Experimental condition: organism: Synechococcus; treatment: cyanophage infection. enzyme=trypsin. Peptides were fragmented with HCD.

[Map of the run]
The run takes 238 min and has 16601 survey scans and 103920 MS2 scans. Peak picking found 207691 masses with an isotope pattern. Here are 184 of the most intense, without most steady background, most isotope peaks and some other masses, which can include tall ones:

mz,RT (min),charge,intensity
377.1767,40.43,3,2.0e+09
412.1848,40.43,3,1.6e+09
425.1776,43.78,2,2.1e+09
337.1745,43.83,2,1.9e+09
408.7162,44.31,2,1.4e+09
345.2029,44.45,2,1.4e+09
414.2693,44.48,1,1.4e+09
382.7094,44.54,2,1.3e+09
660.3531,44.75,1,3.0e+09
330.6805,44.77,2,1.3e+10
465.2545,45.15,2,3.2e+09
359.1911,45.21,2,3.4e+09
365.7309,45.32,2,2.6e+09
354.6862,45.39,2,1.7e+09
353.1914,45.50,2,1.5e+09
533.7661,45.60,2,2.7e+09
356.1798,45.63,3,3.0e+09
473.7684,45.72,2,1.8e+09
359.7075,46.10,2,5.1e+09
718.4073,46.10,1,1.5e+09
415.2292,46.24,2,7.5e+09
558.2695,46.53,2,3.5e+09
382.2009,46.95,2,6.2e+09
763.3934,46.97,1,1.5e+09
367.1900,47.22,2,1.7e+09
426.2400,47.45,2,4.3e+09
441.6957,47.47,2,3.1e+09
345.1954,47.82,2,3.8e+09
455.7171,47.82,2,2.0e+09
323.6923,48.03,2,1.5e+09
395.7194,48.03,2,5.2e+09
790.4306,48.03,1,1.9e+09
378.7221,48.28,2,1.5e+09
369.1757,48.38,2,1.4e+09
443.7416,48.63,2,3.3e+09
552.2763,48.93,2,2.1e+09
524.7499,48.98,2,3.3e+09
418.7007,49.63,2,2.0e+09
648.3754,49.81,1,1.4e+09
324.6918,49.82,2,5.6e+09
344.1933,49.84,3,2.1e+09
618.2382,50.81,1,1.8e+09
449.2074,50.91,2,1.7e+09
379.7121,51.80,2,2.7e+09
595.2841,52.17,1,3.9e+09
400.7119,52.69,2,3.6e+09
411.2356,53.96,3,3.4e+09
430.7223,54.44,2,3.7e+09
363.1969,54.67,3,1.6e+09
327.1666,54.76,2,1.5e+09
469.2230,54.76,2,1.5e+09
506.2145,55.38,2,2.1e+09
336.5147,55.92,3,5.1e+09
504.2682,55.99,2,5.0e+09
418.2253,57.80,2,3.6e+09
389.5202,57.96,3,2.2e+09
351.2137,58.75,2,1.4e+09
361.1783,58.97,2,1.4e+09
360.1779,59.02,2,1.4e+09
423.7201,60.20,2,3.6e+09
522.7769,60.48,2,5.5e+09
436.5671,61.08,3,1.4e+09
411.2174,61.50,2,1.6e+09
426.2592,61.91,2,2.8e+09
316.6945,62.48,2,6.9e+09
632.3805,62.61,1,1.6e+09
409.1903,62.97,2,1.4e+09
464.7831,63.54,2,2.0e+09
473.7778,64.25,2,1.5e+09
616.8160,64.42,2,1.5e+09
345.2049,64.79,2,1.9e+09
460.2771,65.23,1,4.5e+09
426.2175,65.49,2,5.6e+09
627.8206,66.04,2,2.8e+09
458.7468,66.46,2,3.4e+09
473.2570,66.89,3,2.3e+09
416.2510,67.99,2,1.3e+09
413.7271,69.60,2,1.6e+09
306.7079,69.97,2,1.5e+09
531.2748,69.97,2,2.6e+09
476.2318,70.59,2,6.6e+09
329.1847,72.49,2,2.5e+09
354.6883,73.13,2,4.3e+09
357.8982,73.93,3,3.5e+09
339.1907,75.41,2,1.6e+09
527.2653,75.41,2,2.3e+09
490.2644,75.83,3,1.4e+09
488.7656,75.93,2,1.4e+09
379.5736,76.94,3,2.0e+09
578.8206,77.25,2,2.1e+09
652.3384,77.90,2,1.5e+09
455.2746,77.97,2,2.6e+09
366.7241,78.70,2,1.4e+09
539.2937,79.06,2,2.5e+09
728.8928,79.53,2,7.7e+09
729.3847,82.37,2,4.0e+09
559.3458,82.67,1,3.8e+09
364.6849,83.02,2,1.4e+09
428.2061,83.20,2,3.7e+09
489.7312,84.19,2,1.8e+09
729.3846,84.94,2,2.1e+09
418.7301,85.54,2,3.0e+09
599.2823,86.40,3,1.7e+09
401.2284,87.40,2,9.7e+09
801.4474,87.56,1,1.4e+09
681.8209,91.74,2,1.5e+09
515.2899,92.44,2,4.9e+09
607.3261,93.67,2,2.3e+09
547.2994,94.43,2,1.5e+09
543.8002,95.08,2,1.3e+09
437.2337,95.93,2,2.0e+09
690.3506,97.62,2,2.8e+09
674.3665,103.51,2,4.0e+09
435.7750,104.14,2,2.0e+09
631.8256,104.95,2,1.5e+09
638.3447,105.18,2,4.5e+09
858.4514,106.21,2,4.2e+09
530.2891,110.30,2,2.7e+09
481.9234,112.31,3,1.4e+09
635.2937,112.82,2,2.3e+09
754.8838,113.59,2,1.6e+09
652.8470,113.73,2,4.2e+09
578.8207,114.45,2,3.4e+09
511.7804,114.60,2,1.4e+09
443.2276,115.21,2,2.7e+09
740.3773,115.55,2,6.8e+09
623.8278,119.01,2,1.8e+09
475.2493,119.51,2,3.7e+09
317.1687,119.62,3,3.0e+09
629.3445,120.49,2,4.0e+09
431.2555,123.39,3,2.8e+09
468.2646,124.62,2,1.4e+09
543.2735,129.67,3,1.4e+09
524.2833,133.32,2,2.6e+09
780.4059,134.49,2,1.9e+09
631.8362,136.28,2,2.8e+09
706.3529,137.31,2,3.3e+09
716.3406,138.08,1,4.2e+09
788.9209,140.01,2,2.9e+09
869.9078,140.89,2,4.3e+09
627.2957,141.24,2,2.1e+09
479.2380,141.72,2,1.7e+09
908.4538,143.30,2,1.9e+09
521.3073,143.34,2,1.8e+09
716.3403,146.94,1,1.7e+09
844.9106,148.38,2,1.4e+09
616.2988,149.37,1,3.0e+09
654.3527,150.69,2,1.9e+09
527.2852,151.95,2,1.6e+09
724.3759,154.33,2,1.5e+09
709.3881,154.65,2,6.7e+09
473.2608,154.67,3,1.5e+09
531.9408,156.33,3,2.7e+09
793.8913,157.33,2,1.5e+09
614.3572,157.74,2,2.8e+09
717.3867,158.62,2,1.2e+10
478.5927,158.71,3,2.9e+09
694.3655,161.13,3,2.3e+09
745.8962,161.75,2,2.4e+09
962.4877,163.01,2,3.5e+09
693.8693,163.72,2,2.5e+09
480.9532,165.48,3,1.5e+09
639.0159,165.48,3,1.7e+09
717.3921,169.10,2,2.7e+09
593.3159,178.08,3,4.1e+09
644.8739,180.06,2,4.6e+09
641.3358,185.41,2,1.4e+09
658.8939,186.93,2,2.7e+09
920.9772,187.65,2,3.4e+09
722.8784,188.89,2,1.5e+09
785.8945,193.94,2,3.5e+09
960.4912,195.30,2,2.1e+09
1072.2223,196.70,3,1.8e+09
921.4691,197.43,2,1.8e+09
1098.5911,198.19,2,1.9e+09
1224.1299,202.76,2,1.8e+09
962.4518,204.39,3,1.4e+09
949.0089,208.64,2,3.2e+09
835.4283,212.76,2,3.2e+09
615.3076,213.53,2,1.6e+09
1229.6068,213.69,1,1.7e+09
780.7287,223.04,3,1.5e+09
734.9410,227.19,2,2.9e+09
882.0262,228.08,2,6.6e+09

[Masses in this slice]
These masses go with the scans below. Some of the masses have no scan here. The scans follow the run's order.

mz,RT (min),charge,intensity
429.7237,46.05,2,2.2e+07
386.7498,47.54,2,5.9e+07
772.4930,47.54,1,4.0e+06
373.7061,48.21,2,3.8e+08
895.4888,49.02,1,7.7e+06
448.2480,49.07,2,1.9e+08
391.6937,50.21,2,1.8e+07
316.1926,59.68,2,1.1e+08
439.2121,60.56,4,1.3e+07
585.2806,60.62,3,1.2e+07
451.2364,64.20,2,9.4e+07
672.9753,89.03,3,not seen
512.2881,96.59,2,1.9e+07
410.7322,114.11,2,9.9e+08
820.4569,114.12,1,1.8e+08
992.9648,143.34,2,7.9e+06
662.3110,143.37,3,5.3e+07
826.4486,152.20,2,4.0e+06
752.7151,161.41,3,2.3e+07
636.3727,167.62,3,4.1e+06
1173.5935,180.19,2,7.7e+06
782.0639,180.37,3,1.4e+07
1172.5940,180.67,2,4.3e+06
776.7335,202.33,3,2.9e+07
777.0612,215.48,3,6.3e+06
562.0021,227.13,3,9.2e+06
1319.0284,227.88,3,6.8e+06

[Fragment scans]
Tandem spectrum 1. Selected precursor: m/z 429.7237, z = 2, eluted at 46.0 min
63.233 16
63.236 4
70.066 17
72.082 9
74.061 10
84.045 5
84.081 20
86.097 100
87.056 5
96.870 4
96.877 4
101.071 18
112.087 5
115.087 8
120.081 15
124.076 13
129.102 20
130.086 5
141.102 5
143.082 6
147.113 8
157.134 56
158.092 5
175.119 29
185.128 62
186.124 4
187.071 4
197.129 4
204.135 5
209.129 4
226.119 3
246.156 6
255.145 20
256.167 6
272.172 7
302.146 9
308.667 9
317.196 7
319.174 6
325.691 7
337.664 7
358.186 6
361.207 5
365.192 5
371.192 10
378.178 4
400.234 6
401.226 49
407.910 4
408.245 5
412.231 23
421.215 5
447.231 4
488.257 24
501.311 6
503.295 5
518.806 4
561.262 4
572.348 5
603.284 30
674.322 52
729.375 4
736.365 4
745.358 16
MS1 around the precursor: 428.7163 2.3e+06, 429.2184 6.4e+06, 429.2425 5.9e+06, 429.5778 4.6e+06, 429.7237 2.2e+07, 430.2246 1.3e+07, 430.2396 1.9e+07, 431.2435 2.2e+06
Ions assigned: y1 at 175.119 | y2 at 246.156 | y5 at 488.257 | y6 at 603.284 | y6++ at 302.146 | y7 at 674.322 | y7++ at 337.664 | y8 at 745.358 | b2 at 185.128 | b3 at 256.167 | b4 at 371.192 | y1-NH3 at 158.092 | a2 at 157.134 | precursor-NH3++ at 421.215 | AA-CO internal at 115.087 | AA internal at 143.082 | AN(deam) internal at 187.071 | imm Q-NH3 at 84.045 | imm L/I at 86.097 | imm Q at 101.071 | imm R-NH3 at 112.087
Top candidate: LAAN(deam)GGQAR
Estimated confidence: firm

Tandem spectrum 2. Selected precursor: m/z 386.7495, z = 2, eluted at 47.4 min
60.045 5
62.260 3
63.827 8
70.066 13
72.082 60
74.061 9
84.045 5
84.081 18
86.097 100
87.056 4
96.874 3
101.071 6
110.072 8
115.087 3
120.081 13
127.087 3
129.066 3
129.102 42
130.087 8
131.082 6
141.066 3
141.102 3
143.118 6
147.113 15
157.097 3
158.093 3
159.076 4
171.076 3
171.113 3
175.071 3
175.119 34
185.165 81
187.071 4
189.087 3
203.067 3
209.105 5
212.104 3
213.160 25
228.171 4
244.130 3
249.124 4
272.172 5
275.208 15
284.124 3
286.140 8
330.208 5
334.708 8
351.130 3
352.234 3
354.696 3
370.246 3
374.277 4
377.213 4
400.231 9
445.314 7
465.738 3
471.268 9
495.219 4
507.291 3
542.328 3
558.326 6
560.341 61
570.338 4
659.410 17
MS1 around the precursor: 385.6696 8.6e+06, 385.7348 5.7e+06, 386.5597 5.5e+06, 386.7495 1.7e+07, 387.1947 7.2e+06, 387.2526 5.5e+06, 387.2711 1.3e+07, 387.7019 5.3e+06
Ions assigned: y1 at 147.113 | y2 at 275.208 | y3 at 374.277 | y4 at 445.314 | y5 at 560.341 | y6 at 659.410 | y6++ at 330.208 | b2 at 213.160 | y1-H2O at 129.102 | y1-NH3 at 130.087 | y5-H2O at 542.328 | a2 at 185.165 | AV-CO internal at 143.118 | DA-CO internal at 159.076 | AV internal at 171.113 | DA internal at 187.071 | VK internal at 228.171 | VDA internal at 286.140 | imm V at 72.082 | imm K-NH3 at 84.081 | imm L/I at 86.097
Top candidate: LVDAVKK
Estimated confidence: firm

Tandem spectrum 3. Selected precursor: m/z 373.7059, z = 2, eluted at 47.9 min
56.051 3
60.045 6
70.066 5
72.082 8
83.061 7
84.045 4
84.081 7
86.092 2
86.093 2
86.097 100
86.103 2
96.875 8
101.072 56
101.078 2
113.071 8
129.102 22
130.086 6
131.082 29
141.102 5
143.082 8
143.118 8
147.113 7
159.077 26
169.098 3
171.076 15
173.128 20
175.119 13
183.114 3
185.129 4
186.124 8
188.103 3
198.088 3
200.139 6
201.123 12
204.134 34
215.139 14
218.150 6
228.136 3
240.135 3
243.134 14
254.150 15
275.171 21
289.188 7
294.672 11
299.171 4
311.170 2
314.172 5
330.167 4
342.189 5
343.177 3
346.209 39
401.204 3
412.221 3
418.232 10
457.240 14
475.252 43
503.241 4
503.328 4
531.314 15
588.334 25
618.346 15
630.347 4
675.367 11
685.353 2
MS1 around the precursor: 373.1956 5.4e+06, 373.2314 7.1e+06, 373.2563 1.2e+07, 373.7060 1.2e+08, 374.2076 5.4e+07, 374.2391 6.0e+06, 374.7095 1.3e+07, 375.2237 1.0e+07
Ions assigned: y1 at 147.113 | y2 at 218.150 | y3 at 289.188 | y4 at 475.252 | y5 at 588.334 | y5++ at 294.672 | y6 at 675.367 | b2 at 159.077 | y1-H2O at 129.102 | y1-NH3 at 130.086 | y2-H2O at 200.139 | y2-NH3 at 201.123 | y4-H2O at 457.240 | b3-H2O at 254.150 | a2 at 131.082 | AA internal at 143.082 | imm S at 60.045 | imm K-NH3 at 84.081 | imm L/I at 86.097
Top candidate: ASLE(cam)AAK
Estimated confidence: tentative
Close rivals: (cam)-ASLEAAK (speculative)
The doubt is over which residue is modified.

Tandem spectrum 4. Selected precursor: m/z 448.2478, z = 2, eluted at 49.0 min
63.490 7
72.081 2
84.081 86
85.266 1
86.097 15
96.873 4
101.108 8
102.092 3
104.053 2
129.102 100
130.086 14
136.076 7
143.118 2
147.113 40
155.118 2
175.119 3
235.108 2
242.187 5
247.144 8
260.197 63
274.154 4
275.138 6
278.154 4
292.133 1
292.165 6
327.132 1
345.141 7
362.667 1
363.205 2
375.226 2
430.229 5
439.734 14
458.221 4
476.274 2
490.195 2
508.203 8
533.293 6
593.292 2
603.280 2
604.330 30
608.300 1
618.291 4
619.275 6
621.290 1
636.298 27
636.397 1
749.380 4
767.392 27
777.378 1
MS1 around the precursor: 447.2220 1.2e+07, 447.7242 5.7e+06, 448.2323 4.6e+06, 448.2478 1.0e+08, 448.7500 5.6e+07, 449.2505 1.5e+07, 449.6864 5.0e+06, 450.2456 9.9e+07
Ions assigned: y1 at 147.113 | y2 at 260.197 | y3 at 375.226 | y4 at 476.274 | y5 at 533.293 | y6 at 604.330 | y7 at 767.392 | b2 at 292.165 | b3 at 363.205 | b6 at 636.298 | b7 at 749.380 | y1-H2O at 129.102 | y1-NH3 at 130.086 | y2-H2O at 242.187 | b2-H2O at 274.154 | b2-NH3 at 275.138 | b6-H2O at 618.291 | b6-NH3 at 619.275 | a1 at 101.108 | a6 at 608.300 | precursor-NH3++ at 439.734 | YA internal at 235.108 | AGTD internal at 345.141 | imm K-NH3 at 84.081 | imm L/I at 86.097 | imm Y at 136.076
Top candidate: KYAGTDIK
Estimated confidence: firm

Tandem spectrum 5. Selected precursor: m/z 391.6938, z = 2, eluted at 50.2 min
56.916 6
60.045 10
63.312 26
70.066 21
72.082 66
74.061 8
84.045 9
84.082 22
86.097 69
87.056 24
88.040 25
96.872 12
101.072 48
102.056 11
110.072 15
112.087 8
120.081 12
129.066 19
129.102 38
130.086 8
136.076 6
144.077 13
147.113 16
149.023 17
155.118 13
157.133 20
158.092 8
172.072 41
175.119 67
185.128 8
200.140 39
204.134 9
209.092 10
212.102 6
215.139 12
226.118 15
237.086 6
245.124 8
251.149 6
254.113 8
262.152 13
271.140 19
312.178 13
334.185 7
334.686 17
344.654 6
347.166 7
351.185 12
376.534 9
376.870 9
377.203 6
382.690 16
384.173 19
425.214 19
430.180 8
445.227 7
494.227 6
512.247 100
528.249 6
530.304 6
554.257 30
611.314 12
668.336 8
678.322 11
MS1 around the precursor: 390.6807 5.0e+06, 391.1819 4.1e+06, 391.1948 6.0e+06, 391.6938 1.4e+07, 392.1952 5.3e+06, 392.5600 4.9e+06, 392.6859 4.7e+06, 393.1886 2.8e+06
Ions assigned: y1 at 175.119 | y2 at 262.152 | y3 at 425.214 | y4 at 512.247 | y5 at 611.314 | y6 at 668.336 | b2 at 172.072 | b3 at 271.140 | y1-NH3 at 158.092 | y2-NH3 at 245.124 | b3-NH3 at 254.113 | a1 at 87.056 | a2 at 144.077 | precursor-H2O++ at 382.690 | imm S at 60.045 | imm V at 72.082 | imm R-NH3 at 112.087 | imm Y at 136.076
Top candidate: NGVSYSR
Estimated confidence: firm

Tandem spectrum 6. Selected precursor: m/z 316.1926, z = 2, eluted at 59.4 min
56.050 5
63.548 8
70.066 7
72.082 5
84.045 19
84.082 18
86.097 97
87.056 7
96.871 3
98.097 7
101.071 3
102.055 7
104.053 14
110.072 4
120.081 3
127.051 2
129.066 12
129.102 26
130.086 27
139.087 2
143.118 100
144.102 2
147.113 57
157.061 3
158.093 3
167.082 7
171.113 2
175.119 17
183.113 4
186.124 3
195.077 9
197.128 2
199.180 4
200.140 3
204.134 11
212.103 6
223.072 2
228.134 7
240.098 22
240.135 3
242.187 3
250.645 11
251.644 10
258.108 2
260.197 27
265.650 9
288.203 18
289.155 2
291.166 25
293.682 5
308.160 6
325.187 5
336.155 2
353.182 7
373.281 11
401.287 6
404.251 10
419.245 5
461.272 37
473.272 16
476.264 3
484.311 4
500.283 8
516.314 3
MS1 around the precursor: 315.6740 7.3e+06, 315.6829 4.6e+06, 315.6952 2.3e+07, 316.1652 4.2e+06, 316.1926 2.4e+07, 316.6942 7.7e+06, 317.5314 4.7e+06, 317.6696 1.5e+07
Ions assigned: y1 at 147.113 | y2 at 204.134 | y3 at 291.166 | y4 at 404.251 | b2 at 129.066 | b3 at 228.134 | y1-H2O at 129.102 | y1-NH3 at 130.086 | y2-H2O at 186.124 | a2 at 101.071 | a3 at 200.140 | imm V at 72.082 | imm K-NH3 at 84.082 | imm L/I at 86.097
Top candidate: GAVLSGK
Estimated confidence: fair

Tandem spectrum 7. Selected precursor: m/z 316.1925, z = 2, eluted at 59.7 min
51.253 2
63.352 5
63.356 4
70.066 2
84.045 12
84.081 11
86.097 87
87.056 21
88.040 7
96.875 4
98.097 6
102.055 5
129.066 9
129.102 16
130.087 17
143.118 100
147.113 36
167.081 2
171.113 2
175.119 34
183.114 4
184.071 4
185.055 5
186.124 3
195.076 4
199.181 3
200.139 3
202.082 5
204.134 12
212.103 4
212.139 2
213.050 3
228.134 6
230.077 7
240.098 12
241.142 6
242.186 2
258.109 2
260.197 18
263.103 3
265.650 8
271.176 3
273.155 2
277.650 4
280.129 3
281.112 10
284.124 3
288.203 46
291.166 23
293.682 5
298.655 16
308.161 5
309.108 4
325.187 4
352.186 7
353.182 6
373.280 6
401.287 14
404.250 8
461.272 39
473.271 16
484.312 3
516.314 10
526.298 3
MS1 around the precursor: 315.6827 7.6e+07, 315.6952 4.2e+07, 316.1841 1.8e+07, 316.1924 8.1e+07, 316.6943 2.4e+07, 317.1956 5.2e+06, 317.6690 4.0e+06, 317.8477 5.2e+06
Ions assigned: y1 at 147.113 | y2 at 204.134 | y3 at 291.166 | y4 at 404.250 | b2 at 129.066 | b3 at 228.134 | y1-H2O at 129.102 | y1-NH3 at 130.087 | y2-H2O at 186.124 | y3-H2O at 273.155 | a3 at 200.139 | imm K-NH3 at 84.081 | imm L/I at 86.097
Top candidate: GAVLSGK
Estimated confidence: fair

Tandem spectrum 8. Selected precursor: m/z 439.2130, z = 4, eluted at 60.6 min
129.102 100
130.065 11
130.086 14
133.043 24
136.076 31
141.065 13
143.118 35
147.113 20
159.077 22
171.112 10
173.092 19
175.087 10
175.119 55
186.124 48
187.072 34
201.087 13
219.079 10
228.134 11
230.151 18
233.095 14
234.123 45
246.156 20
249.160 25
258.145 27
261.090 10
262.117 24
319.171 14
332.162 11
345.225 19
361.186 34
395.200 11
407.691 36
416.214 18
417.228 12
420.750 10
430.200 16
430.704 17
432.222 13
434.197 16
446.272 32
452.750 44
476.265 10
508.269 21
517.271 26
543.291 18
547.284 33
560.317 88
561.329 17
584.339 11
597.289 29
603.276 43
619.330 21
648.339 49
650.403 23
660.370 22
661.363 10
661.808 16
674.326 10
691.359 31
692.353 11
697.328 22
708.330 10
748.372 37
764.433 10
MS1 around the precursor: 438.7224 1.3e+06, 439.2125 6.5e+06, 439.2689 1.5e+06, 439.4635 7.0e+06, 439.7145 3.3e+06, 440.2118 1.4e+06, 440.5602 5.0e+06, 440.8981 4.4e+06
Ions assigned: y1 at 147.113 | y5 at 648.339 | y7++ at 417.228 | y8++ at 452.750 | y9++ at 517.271 | y10++ at 597.289 | y11++ at 661.808 | y12++ at 697.328 | b2 at 262.117 | b3 at 361.186 | b4 at 432.222 | y1-H2O at 129.102 | y1-NH3 at 130.086 | y5-CH4SO at 584.339 | y8-CH4SO++ at 420.750 | y9-H2O++ at 508.269 | a2 at 234.123 | imm C(cam) at 133.043
Top candidate: NFVAEC(cam)EAGKPEM(ox)KK
Estimated confidence: firm
Likely also present: M(ox)AIIDSGR [z=2] - y1 at 175.119 | b2 at 219.079 | y3 at 319.171 | b3 at 332.162 | y4 at 434.197 | y5 at 547.284 | y6 at 660.370

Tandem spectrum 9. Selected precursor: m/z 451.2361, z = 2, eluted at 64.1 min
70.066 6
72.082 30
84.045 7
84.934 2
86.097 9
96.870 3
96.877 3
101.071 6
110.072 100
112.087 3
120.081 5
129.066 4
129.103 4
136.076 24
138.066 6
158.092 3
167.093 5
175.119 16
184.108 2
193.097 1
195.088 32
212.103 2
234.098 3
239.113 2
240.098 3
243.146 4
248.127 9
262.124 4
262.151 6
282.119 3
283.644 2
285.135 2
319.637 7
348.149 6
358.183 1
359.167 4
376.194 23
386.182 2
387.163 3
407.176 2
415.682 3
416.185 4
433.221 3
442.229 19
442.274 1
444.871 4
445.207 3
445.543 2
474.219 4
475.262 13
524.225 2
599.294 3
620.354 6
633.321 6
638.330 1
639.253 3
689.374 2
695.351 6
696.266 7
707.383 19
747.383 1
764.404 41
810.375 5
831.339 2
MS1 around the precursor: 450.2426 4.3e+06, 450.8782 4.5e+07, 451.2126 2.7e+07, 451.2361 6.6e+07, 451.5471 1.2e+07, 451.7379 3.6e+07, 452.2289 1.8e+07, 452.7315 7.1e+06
Ions assigned: no ion series assigned
Top candidate: no confident match
Some peaks fit a peptide that may have been co-isolated: QQFHDGYVNSR [z=3] - y1 at 175.119 | y2 at 262.151 | y3 at 376.194 | y4 at 475.262 | y5 at 638.330 | y6 at 695.351 | y7 at 810.375

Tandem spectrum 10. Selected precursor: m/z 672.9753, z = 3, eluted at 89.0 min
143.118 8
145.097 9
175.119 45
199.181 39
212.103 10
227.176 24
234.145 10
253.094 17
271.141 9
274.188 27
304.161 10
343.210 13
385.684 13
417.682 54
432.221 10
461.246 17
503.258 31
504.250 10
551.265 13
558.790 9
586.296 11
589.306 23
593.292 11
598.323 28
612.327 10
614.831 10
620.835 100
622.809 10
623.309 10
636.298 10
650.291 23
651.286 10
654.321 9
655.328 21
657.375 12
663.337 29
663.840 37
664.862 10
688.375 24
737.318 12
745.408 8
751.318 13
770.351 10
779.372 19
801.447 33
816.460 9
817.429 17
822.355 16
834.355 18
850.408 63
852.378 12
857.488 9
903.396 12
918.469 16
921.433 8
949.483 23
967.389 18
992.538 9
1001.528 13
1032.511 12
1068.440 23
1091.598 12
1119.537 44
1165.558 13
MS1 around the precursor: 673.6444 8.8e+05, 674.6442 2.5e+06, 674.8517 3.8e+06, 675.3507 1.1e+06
Ions assigned: y1 at 175.119 | y2 at 304.161 | y3 at 432.221 | y4 at 503.258 | y5 at 650.291 | y6 at 852.378 | y7 at 967.389 | y8 at 1068.440 | b8 at 779.372 | b9 at 850.408 | b10 at 949.483 | b12 at 1165.558 | y5-CH4SO at 586.296 | y6-H2O at 834.355 | y6-H2O++ at 417.682 | y7-CH4SO at 903.396 | b11-H2O at 1032.511 | a2 at 143.118
Top candidate: IGEVHDGAAVTDW(ox)M(ox)AQER
Estimated confidence: good

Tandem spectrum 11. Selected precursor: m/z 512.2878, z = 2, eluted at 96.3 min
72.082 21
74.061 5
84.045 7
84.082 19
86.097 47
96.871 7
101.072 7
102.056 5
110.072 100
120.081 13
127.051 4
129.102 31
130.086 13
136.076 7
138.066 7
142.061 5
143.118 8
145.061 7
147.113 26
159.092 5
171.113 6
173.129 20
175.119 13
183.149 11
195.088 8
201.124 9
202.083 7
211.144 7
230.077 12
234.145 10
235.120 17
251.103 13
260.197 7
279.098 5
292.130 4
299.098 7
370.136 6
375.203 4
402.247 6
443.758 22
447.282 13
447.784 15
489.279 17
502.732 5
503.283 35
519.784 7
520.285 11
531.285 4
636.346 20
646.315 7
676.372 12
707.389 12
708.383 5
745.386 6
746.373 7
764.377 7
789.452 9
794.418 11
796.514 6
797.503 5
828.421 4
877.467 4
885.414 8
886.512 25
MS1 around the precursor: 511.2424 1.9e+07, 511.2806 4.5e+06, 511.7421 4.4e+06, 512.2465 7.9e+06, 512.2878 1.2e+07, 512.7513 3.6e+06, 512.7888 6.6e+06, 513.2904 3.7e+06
Ions assigned: y1 at 147.113 | y2 at 260.197 | y6 at 676.372 | y7 at 789.452 | y8 at 886.512 | y8++ at 443.758 | b2 at 235.120 | b7 at 764.377 | b8 at 877.467 | y1-H2O at 129.102 | y1-NH3 at 130.086 | b7-H2O at 746.373 | precursor-H2O++ at 503.283 | PL-CO internal at 183.149 | PL internal at 211.144 | imm V at 72.082 | imm E-H2O at 84.045 | imm K-NH3 at 84.082 | imm L/I at 86.097 | imm E at 102.056 | imm H at 110.072
Top candidate: HPLVEGMLK
Estimated confidence: firm

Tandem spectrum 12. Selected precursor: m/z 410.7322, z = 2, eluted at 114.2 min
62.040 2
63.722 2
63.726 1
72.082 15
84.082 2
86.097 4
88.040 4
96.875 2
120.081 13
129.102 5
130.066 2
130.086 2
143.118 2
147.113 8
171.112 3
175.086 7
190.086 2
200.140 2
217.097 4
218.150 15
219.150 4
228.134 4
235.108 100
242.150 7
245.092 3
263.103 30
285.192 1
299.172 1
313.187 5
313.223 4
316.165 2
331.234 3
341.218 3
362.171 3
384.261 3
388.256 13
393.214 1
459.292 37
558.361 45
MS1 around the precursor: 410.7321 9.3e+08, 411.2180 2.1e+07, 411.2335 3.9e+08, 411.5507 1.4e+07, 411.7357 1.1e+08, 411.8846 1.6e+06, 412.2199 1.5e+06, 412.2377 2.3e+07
Ions assigned: y1 at 147.113 | y2 at 218.150 | y3 at 331.234 | y4 at 388.256 | y5 at 459.292 | y6 at 558.361 | b2 at 263.103 | b3 at 362.171 | y1-H2O at 129.102 | y1-NH3 at 130.086 | y2-H2O at 200.140 | y3-H2O at 313.223 | b2-H2O at 245.092 | a1 at 88.040 | a2 at 235.108 | VA-CO internal at 143.118 | VA internal at 171.112 | VAG internal at 228.134 | AGL internal at 242.150 | AGLA internal at 313.187 | VAGL internal at 341.218 | imm V at 72.082 | imm K-NH3 at 84.082 | imm L/I at 86.097 | imm F at 120.081
Top candidate: DFVAGLAK
Estimated confidence: firm

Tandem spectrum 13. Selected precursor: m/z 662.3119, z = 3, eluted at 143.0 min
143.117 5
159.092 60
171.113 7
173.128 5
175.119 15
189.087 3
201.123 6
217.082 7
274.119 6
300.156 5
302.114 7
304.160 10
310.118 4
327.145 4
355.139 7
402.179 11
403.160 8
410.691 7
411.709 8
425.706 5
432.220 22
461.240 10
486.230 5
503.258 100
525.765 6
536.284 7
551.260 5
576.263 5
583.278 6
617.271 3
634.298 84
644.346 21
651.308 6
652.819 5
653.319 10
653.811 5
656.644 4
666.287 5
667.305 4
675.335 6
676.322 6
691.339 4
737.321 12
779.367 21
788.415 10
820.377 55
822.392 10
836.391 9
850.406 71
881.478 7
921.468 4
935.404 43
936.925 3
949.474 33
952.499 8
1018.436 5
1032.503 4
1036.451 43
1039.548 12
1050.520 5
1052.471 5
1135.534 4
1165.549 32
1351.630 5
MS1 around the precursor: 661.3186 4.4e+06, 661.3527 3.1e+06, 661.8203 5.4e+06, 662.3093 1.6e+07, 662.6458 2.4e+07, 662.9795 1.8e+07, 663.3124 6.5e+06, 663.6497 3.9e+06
Against scan 10, this peptide measures about 31.99 Da lighter. The peaks in common include scan 10's b8, b9, b10, b12, y1, y2, y3 and y4. Shifted by that mass: scan 10's y6 to 820.377, y7 to 935.404, y8 to 1036.451.
Ions assigned: y1 at 175.119 | y2 at 304.160 | y3 at 432.220 | y4 at 503.258 | y5 at 634.298 | y6 at 820.377 | y6++ at 410.691 | y7 at 935.404 | y8 at 1036.451 | b2 at 171.113 | b3 at 300.156 | b5 at 536.284 | b6 at 651.308 | b8 at 779.367 | b9 at 850.406 | b9++ at 425.706 | b10 at 949.474 | b11 at 1050.520 | b11++ at 525.765 | b12 at 1165.549 | b12++ at 583.278 | b13 at 1351.630 | b13++ at 676.322 | y4-NH3 at 486.230 | y5-NH3 at 617.271 | y6-NH3++ at 402.179 | y8-H2O at 1018.436 | b11-H2O at 1032.503 | a2 at 143.117 | VT-CO internal at 173.128 | TD-CO internal at 189.087 | VT internal at 201.123 | TD internal at 217.082 | DW-CO internal at 274.119 | DW internal at 302.114 | TDW internal at 403.160 | imm W at 159.092
Top candidate: IGEVHDGAAVTDWMAQER
Estimated confidence: firm

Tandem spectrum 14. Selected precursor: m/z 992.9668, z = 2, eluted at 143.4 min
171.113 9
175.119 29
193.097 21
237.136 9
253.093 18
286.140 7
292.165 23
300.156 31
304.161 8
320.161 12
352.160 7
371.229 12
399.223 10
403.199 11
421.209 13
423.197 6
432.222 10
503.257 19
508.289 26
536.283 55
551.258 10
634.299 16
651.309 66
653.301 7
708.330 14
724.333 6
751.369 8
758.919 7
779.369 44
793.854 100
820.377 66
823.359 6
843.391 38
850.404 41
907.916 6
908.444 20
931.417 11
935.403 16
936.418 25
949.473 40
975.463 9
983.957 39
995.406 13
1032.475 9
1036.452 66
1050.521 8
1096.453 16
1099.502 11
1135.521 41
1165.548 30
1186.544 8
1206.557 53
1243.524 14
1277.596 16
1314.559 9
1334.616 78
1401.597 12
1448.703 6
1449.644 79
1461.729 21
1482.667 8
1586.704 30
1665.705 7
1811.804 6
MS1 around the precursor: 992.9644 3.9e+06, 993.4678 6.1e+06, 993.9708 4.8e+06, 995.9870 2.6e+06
The same neutral mass as scan 13, at another charge and at about the same time. Shared peaks include that scan's y1, y2, y3, y4, y5, y6, y7 and y8.
Ions assigned: y1 at 175.119 | y2 at 304.161 | y3 at 432.222 | y4 at 503.257 | y5 at 634.299 | y6 at 820.377 | y7 at 935.403 | y8 at 1036.452 | y9 at 1135.521 | y10 at 1206.557 | y11 at 1277.596 | y12 at 1334.616 | y13 at 1449.644 | y14 at 1586.704 | y14++ at 793.854 | y15++ at 843.391 | y16++ at 907.916 | y17++ at 936.418 | b2 at 171.113 | b3 at 300.156 | b4 at 399.223 | b5 at 536.283 | b6 at 651.309 | b7 at 708.330 | b8 at 779.369 | b9 at 850.404 | b10 at 949.473 | b11 at 1050.521 | b12 at 1165.548 | b14 at 1482.667 | a4 at 371.229 | a5 at 508.289 | a8 at 751.369 | precursor-H2O++ at 983.957 | VH internal at 237.136 | HD internal at 253.093 | GEV internal at 286.140 | VHD internal at 352.160 | GEVH internal at 423.197
Top candidate: IGEVHDGAAVTDWMAQER
Estimated confidence: firm

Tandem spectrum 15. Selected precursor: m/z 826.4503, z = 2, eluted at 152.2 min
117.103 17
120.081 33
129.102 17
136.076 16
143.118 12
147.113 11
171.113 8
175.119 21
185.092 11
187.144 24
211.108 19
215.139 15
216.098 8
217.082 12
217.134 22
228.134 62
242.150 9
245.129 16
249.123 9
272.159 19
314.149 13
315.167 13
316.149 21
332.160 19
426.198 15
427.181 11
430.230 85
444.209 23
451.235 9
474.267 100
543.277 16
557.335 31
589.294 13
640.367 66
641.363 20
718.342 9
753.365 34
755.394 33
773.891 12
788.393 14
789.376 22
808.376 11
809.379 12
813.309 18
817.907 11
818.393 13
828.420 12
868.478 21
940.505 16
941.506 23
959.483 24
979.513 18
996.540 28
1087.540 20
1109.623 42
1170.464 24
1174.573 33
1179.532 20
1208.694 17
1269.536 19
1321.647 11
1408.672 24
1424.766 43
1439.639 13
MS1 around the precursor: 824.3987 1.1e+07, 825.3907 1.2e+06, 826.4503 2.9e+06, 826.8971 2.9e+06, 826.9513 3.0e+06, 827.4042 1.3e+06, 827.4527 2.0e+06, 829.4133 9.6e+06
Ions assigned: y1 at 147.113 | y4 at 430.230 | y6 at 640.367 | y7 at 755.394 | y8 at 868.478 | y9 at 996.540 | y10 at 1109.623 | y11 at 1208.694 | y13 at 1424.766 | b2 at 228.134 | b3 at 315.167 | b4 at 444.209 | b5 at 543.277 | y1-H2O at 129.102 | y3-NH3 at 316.149 | y9-NH3 at 979.513 | b2-NH3 at 211.108 | b4-H2O at 426.198 | b4-NH3 at 427.181
Top candidate: VQSEVIQIDPLPADK
Estimated confidence: firm

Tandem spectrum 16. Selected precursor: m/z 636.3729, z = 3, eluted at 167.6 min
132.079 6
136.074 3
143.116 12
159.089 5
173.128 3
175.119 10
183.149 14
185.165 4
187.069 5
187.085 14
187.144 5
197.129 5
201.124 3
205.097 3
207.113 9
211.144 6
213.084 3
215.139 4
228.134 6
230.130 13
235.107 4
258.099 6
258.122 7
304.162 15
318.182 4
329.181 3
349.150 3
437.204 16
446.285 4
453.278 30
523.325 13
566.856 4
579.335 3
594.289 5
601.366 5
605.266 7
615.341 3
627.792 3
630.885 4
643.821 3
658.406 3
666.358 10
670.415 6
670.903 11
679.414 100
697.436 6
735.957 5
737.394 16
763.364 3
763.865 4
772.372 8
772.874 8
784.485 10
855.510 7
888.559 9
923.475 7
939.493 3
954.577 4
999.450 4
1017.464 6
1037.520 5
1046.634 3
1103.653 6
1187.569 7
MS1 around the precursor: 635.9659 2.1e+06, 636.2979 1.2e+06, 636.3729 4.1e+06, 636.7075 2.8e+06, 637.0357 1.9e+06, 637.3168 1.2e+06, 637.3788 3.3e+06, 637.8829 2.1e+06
Ions assigned: y1 at 175.119 | y7++ at 446.285 | y9++ at 566.856 | y10++ at 630.885 | y11++ at 679.414 | y12++ at 735.957 | y13++ at 784.485 | y13+++ at 523.325 | b4 at 437.204 | y11-NH3++ at 670.903 | b2-H2O at 207.113 | a2 at 197.129
Top candidate: (pyro)-QLDPLPQLQPLRPRPR
Estimated confidence: good
Likely also present: GFIVGTPLALQR [z=2] - b2 at 205.097 | b3 at 318.182 | y6 at 697.436 | y8 at 855.510 | y9 at 954.577

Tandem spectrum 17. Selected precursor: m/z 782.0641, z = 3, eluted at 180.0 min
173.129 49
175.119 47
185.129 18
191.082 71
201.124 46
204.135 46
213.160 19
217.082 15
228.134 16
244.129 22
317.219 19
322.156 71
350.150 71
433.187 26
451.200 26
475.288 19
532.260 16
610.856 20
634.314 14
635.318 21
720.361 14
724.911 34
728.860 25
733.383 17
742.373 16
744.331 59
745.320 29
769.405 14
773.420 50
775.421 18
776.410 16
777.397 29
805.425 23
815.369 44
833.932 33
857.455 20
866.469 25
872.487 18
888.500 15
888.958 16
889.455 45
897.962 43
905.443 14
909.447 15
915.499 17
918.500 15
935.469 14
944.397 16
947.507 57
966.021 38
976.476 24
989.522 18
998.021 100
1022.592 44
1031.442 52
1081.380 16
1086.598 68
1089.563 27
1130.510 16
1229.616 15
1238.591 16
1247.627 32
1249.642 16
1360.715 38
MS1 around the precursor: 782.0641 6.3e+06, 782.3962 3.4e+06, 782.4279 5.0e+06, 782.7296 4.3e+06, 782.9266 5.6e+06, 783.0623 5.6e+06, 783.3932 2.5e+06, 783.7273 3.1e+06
Ions assigned: y1 at 175.119 | y2 at 322.156 | y5 at 635.318 | y7 at 805.425 | y8 at 918.500 | y10 at 1086.598 | y13++ at 720.361 | y14++ at 777.397 | y15++ at 833.932 | y16++ at 897.962 | y17++ at 947.507 | y18++ at 998.021 | b2 at 350.150 | b3 at 451.200 | b7 at 905.443 | y16-H2O++ at 888.958 | y16-NH3++ at 889.455 | y17-CH4SO++ at 915.499 | y18-CH4SO++ at 966.021 | b3-H2O at 433.187 | b4-H2O at 532.260
Top candidate: YWTVQLNDTHPAIAVAELM(ox)R
Estimated confidence: firm

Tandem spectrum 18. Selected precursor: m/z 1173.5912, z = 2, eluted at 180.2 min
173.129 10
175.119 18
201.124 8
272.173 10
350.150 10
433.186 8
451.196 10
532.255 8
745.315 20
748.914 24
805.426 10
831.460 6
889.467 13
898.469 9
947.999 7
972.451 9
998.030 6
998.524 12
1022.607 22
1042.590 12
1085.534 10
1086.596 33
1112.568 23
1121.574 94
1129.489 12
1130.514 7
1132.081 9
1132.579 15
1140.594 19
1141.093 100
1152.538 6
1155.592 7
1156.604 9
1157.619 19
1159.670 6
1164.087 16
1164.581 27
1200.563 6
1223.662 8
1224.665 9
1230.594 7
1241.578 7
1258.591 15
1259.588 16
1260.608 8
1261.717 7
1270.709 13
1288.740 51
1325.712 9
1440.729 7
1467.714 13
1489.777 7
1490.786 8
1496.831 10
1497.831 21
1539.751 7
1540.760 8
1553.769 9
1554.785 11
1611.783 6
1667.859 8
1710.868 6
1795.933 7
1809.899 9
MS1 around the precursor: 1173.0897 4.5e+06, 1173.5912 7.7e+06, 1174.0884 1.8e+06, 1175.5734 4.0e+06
Ions assigned: y1 at 175.119 | y7 at 805.426 | y10 at 1086.596 | y11 at 1223.662 | y14 at 1554.785 | y15 at 1667.859 | y16 at 1795.933 | y16++ at 898.469 | y17++ at 947.999 | y18++ at 998.524 | b2 at 350.150 | b3 at 451.196 | b10 at 1259.588 | b13 at 1540.760 | b14 at 1611.783 | b15 at 1710.868 | y10-CH4SO at 1022.607 | y11-CH4SO at 1159.670 | y16-H2O++ at 889.467 | b3-H2O at 433.186 | b4-H2O at 532.255 | b10-H2O at 1241.578 | precursor-CH4SO++ at 1141.093 | precursor-H2O++ at 1164.087 | precursor-NH3++ at 1164.581 | y11 M+1 at 1224.665
Top candidate: YWTVQLN(deam)DTHPAIAVAELM(ox)R as its M+1 isotope
Estimated confidence: tentative
Close rivals: YWTVQ(deam)LNDTHPAIAVAELM(ox)R as its M+1 isotope (speculative); YWTVQLNDTHPAIAVAELM(ox)R as its M+2 isotope (speculative)
The 1 Da shift has two readings: isotope or deamidation.

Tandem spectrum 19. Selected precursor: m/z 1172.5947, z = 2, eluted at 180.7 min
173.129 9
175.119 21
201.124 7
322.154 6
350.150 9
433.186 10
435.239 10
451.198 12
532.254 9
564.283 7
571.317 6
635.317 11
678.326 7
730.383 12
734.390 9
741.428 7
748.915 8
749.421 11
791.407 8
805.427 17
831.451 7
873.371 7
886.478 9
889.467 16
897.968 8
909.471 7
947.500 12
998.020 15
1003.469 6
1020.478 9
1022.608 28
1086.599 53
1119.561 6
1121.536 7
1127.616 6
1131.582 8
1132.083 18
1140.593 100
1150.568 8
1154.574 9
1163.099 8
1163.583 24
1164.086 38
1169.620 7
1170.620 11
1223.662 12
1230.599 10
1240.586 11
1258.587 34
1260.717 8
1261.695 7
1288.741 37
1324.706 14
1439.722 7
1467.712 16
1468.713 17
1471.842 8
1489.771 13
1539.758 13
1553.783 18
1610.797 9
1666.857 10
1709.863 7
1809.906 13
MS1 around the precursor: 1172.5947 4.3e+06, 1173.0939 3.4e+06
Same neutral mass as scan 17, in a different charge state. Recurring here: scan 17's y1, y2, y5, y7, y10, y16++, y17++ and y18++.
Ions assigned: y1 at 175.119 | y2 at 322.154 | y3 at 435.239 | y4 at 564.283 | y5 at 635.317 | y6 at 734.390 | y7 at 805.427 | y10 at 1086.599 | y11 at 1223.662 | y12 at 1324.706 | y13 at 1439.722 | y14 at 1553.783 | y15 at 1666.857 | y16++ at 897.968 | y17++ at 947.500 | y18++ at 998.020 | b2 at 350.150 | b3 at 451.198 | b5 at 678.326 | b6 at 791.407 | b8 at 1020.478 | b9 at 1121.536 | b10 at 1258.587 | b13 at 1539.758 | b14 at 1610.797 | b15 at 1709.863 | y5-CH4SO at 571.317 | y7-CH4SO at 741.428 | y10-CH4SO at 1022.608 | y14-CH4SO at 1489.771 | b3-H2O at 433.186 | b4-H2O at 532.254 | b10-H2O at 1240.586 | a10 at 1230.599 | precursor-CH4SO++ at 1140.593 | precursor-H2O++ at 1163.583 | precursor-NH3++ at 1164.086 | TV-CO internal at 173.129 | TV internal at 201.124
Top candidate: YWTVQLNDTHPAIAVAELM(ox)R
Estimated confidence: firm

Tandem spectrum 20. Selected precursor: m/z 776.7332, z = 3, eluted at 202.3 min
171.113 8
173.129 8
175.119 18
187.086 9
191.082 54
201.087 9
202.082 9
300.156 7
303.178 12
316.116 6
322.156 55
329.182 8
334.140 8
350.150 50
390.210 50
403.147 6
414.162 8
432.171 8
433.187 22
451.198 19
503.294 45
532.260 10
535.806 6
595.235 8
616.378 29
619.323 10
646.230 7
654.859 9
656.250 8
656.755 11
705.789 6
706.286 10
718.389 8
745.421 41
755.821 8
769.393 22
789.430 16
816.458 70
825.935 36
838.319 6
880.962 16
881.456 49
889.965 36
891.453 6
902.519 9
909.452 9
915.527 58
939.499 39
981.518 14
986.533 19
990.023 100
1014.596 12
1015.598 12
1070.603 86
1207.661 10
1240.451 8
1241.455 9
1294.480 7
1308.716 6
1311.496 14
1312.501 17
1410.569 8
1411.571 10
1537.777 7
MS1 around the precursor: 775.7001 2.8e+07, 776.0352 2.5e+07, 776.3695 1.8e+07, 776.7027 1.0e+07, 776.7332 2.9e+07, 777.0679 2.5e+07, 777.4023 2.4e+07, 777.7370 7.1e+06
Compared with scan 17, the neutral mass is about 15.99 Da lighter. Shared peaks include scan 17's b2, b3 and y1. Shifted by that mass, divided by the ion's charge: scan 17's y5 to 619.323, y7 to 789.430, y8 to 902.519, y10 to 1070.603, y14++ to 769.393.
Ions assigned: y1 at 175.119 | y5 at 619.323 | y6 at 718.389 | y7 at 789.430 | y8 at 902.519 | y10 at 1070.603 | y10++ at 535.806 | y11 at 1207.661 | y12 at 1308.716 | y12++ at 654.859 | y14 at 1537.777 | y14++ at 769.393 | y15++ at 825.935 | y16++ at 889.965 | y17++ at 939.499 | y18++ at 990.023 | b2 at 350.150 | b3 at 451.198 | y16-H2O++ at 880.962 | y16-NH3++ at 881.456 | y18-NH3++ at 981.518 | b3-H2O at 433.187 | b4-H2O at 532.260 | a2 at 322.156 | AV internal at 171.113 | AE internal at 201.087 | VAE internal at 300.156 | TVQ internal at 329.182
Top candidate: YWTVQLNDTHPAIAVAELMR
Estimated confidence: firm

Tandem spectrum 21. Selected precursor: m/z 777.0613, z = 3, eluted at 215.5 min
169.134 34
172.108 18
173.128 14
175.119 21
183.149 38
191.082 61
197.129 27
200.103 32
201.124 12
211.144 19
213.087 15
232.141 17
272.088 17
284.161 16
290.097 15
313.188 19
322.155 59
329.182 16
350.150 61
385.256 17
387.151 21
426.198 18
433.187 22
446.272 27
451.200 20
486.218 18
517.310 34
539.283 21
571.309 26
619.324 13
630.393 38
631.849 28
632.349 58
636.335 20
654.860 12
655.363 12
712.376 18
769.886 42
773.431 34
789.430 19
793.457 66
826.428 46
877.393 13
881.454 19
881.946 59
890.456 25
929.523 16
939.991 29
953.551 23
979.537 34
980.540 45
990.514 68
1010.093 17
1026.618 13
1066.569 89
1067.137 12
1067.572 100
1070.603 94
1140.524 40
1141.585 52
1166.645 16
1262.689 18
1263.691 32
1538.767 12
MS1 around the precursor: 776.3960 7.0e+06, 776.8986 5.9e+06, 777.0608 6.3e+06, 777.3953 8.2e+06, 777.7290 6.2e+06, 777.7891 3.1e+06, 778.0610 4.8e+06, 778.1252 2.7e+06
Against scan 20, this peptide measures about 0.98 Da heavier. The peaks in common include that scan's b2, b3, y1, y5, y7, y10 and y12++. Shifted by that mass, divided by the ion's charge: that scan's y14 to 1538.767, y14++ to 769.886, y15++ to 826.428, y16++ to 890.456, y17++ to 939.991.
Ions assigned: y1 at 175.119 | y5 at 619.324 | y7 at 789.430 | y10 at 1070.603 | y12++ at 654.860 | y13++ at 712.376 | y14 at 1538.767 | y14++ at 769.886 | y15++ at 826.428 | y16++ at 890.456 | y17++ at 939.991 | y18++ at 990.514 | b2 at 350.150 | b3 at 451.200 | y16-H2O++ at 881.454 | y16-NH3++ at 881.946 | b3-H2O at 433.187 | a2 at 322.155 | TVQ internal at 329.182 | y12++ M+1 at 655.363
Top candidate: YWTVQLN(deam)DTHPAIAVAELMR
Estimated confidence: firm

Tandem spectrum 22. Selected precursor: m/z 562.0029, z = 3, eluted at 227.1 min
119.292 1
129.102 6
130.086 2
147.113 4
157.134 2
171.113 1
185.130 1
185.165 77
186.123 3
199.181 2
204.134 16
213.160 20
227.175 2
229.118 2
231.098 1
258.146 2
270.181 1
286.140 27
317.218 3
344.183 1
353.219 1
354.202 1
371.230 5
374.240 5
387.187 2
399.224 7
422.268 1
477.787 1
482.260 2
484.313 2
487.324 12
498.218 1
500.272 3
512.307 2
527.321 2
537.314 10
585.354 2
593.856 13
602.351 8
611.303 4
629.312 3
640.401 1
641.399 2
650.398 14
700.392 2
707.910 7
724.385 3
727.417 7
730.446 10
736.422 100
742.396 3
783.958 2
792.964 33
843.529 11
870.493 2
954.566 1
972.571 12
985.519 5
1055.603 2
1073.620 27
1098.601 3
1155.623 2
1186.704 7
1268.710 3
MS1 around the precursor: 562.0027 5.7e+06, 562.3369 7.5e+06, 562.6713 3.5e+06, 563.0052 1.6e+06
Ions assigned: y1 at 147.113 | y2 at 204.134 | y3 at 317.218 | y4 at 374.240 | y5 at 487.324 | y6 at 602.351 | y7 at 730.446 | y8 at 843.529 | y8++ at 422.268 | y9 at 972.571 | y10 at 1073.620 | y10++ at 537.314 | y11 at 1186.704 | y11++ at 593.856 | y12++ at 650.398 | y13++ at 707.910 | y14++ at 736.422 | y15++ at 792.964 | b2 at 213.160 | b3 at 270.181 | y1-H2O at 129.102 | y1-NH3 at 130.086 | y2-H2O at 186.123 | y9-H2O++ at 477.787 | y10-H2O at 1055.603 | y12-H2O++ at 641.399 | y14-H2O++ at 727.417 | y15-H2O++ at 783.958 | a2 at 185.165 | LG internal at 171.113 | LL-CO internal at 199.181 | LL internal at 227.175 | DL internal at 229.118 | TE internal at 231.098 | LGD internal at 286.140 | LTE internal at 344.183 | ELK-H2O internal at 353.219 | ELK internal at 371.230 | LGDL internal at 399.224
Top candidate: VLGDLLTELKDLGLGK
Estimated confidence: firm

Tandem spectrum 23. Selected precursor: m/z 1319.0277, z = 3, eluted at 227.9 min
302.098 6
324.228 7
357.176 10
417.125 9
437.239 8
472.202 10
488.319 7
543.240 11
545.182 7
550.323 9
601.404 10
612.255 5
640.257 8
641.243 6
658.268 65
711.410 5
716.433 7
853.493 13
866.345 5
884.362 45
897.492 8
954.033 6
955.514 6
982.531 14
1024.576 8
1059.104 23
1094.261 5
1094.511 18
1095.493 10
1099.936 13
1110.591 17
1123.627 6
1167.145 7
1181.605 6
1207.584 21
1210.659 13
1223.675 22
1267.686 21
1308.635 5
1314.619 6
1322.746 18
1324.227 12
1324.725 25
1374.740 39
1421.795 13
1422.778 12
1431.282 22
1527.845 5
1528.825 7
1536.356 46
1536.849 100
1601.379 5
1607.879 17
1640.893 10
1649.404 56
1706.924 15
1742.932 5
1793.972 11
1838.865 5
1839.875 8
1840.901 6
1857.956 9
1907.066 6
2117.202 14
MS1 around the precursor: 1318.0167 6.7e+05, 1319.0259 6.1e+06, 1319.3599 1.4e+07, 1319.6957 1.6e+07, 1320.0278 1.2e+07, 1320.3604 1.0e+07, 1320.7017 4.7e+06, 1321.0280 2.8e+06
Ions assigned: y4 at 488.319 | y5 at 601.404 | y6 at 716.433 | y7 at 853.493 | y8 at 982.531 | y9 at 1110.591 | y10 at 1223.675 | y11 at 1322.746 | y12 at 1421.795 | y12++ at 711.410 | y13 at 1536.849 | y14 at 1607.879 | y15 at 1706.924 | y16 at 1793.972 | y16++ at 897.492 | y17 at 1907.066 | y17++ at 954.033 | y19 at 2117.202 | y19++ at 1059.104 | y20++ at 1123.627 | y21++ at 1167.145 | y22++ at 1210.659 | y23++ at 1267.686 | y24++ at 1324.227 | y25++ at 1374.740 | y26++ at 1431.282 | y28++ at 1536.356 | y30++ at 1649.404 | b3 at 357.176 | b4 at 472.202 | b5 at 543.240 | b6 at 658.268 | b8 at 884.362 | b10 at 1094.511 | b11 at 1207.584 | b12 at 1308.635 | b17 at 1838.865 | y26-NH3++ at 1422.778 | y28-NH3++ at 1527.845 | y30-NH3++ at 1640.893 | b6-H2O at 640.257 | b6-NH3 at 641.243 | b8-H2O at 866.345 | DDA internal at 302.098 | PII internal at 324.228 | DDAD internal at 417.125 | PEPI internal at 437.239 | PEPII internal at 550.323 | y24++ M+1 at 1324.725 | b17 M+1 at 1839.875
Top candidate: LQDDADPEPIITLNSSEPILSVADVVLQEHDLTLVR
Estimated confidence: firm

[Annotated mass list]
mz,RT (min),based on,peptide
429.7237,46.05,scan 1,LAAN(deam)GGQAR
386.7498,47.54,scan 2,LVDAVKK
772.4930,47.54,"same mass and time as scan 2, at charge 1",LVDAVKK
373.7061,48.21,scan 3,ASLE(cam)AAK (uncertain)
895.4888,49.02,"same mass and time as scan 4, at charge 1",KYAGTDIK
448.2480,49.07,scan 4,KYAGTDIK
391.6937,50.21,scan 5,NGVSYSR
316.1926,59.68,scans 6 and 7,GAVLSGK (uncertain)
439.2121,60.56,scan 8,NFVAEC(cam)EAGKPEM(ox)KK
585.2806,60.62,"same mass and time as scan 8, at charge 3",NFVAEC(cam)EAGKPEM(ox)KK
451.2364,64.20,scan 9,not assigned
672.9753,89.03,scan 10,IGEVHDGAAVTDW(ox)M(ox)AQER
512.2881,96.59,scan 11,HPLVEGMLK
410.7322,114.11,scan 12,DFVAGLAK
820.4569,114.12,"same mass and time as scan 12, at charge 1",DFVAGLAK
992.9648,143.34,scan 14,IGEVHDGAAVTDWMAQER
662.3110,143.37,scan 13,IGEVHDGAAVTDWMAQER
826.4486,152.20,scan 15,VQSEVIQIDPLPADK
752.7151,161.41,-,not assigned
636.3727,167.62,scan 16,(pyro)-QLDPLPQLQPLRPRPR
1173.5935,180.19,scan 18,YWTVQLN(deam)DTHPAIAVAELM(ox)R as its M+1 isotope (uncertain)
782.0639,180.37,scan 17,YWTVQLNDTHPAIAVAELM(ox)R
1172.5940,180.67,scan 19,YWTVQLNDTHPAIAVAELM(ox)R
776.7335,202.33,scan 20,YWTVQLNDTHPAIAVAELMR
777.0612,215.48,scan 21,YWTVQLN(deam)DTHPAIAVAELMR
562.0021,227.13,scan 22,VLGDLLTELKDLGLGK
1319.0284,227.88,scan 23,LQDDADPEPIITLNSSEPILSVADVVLQEHDLTLVR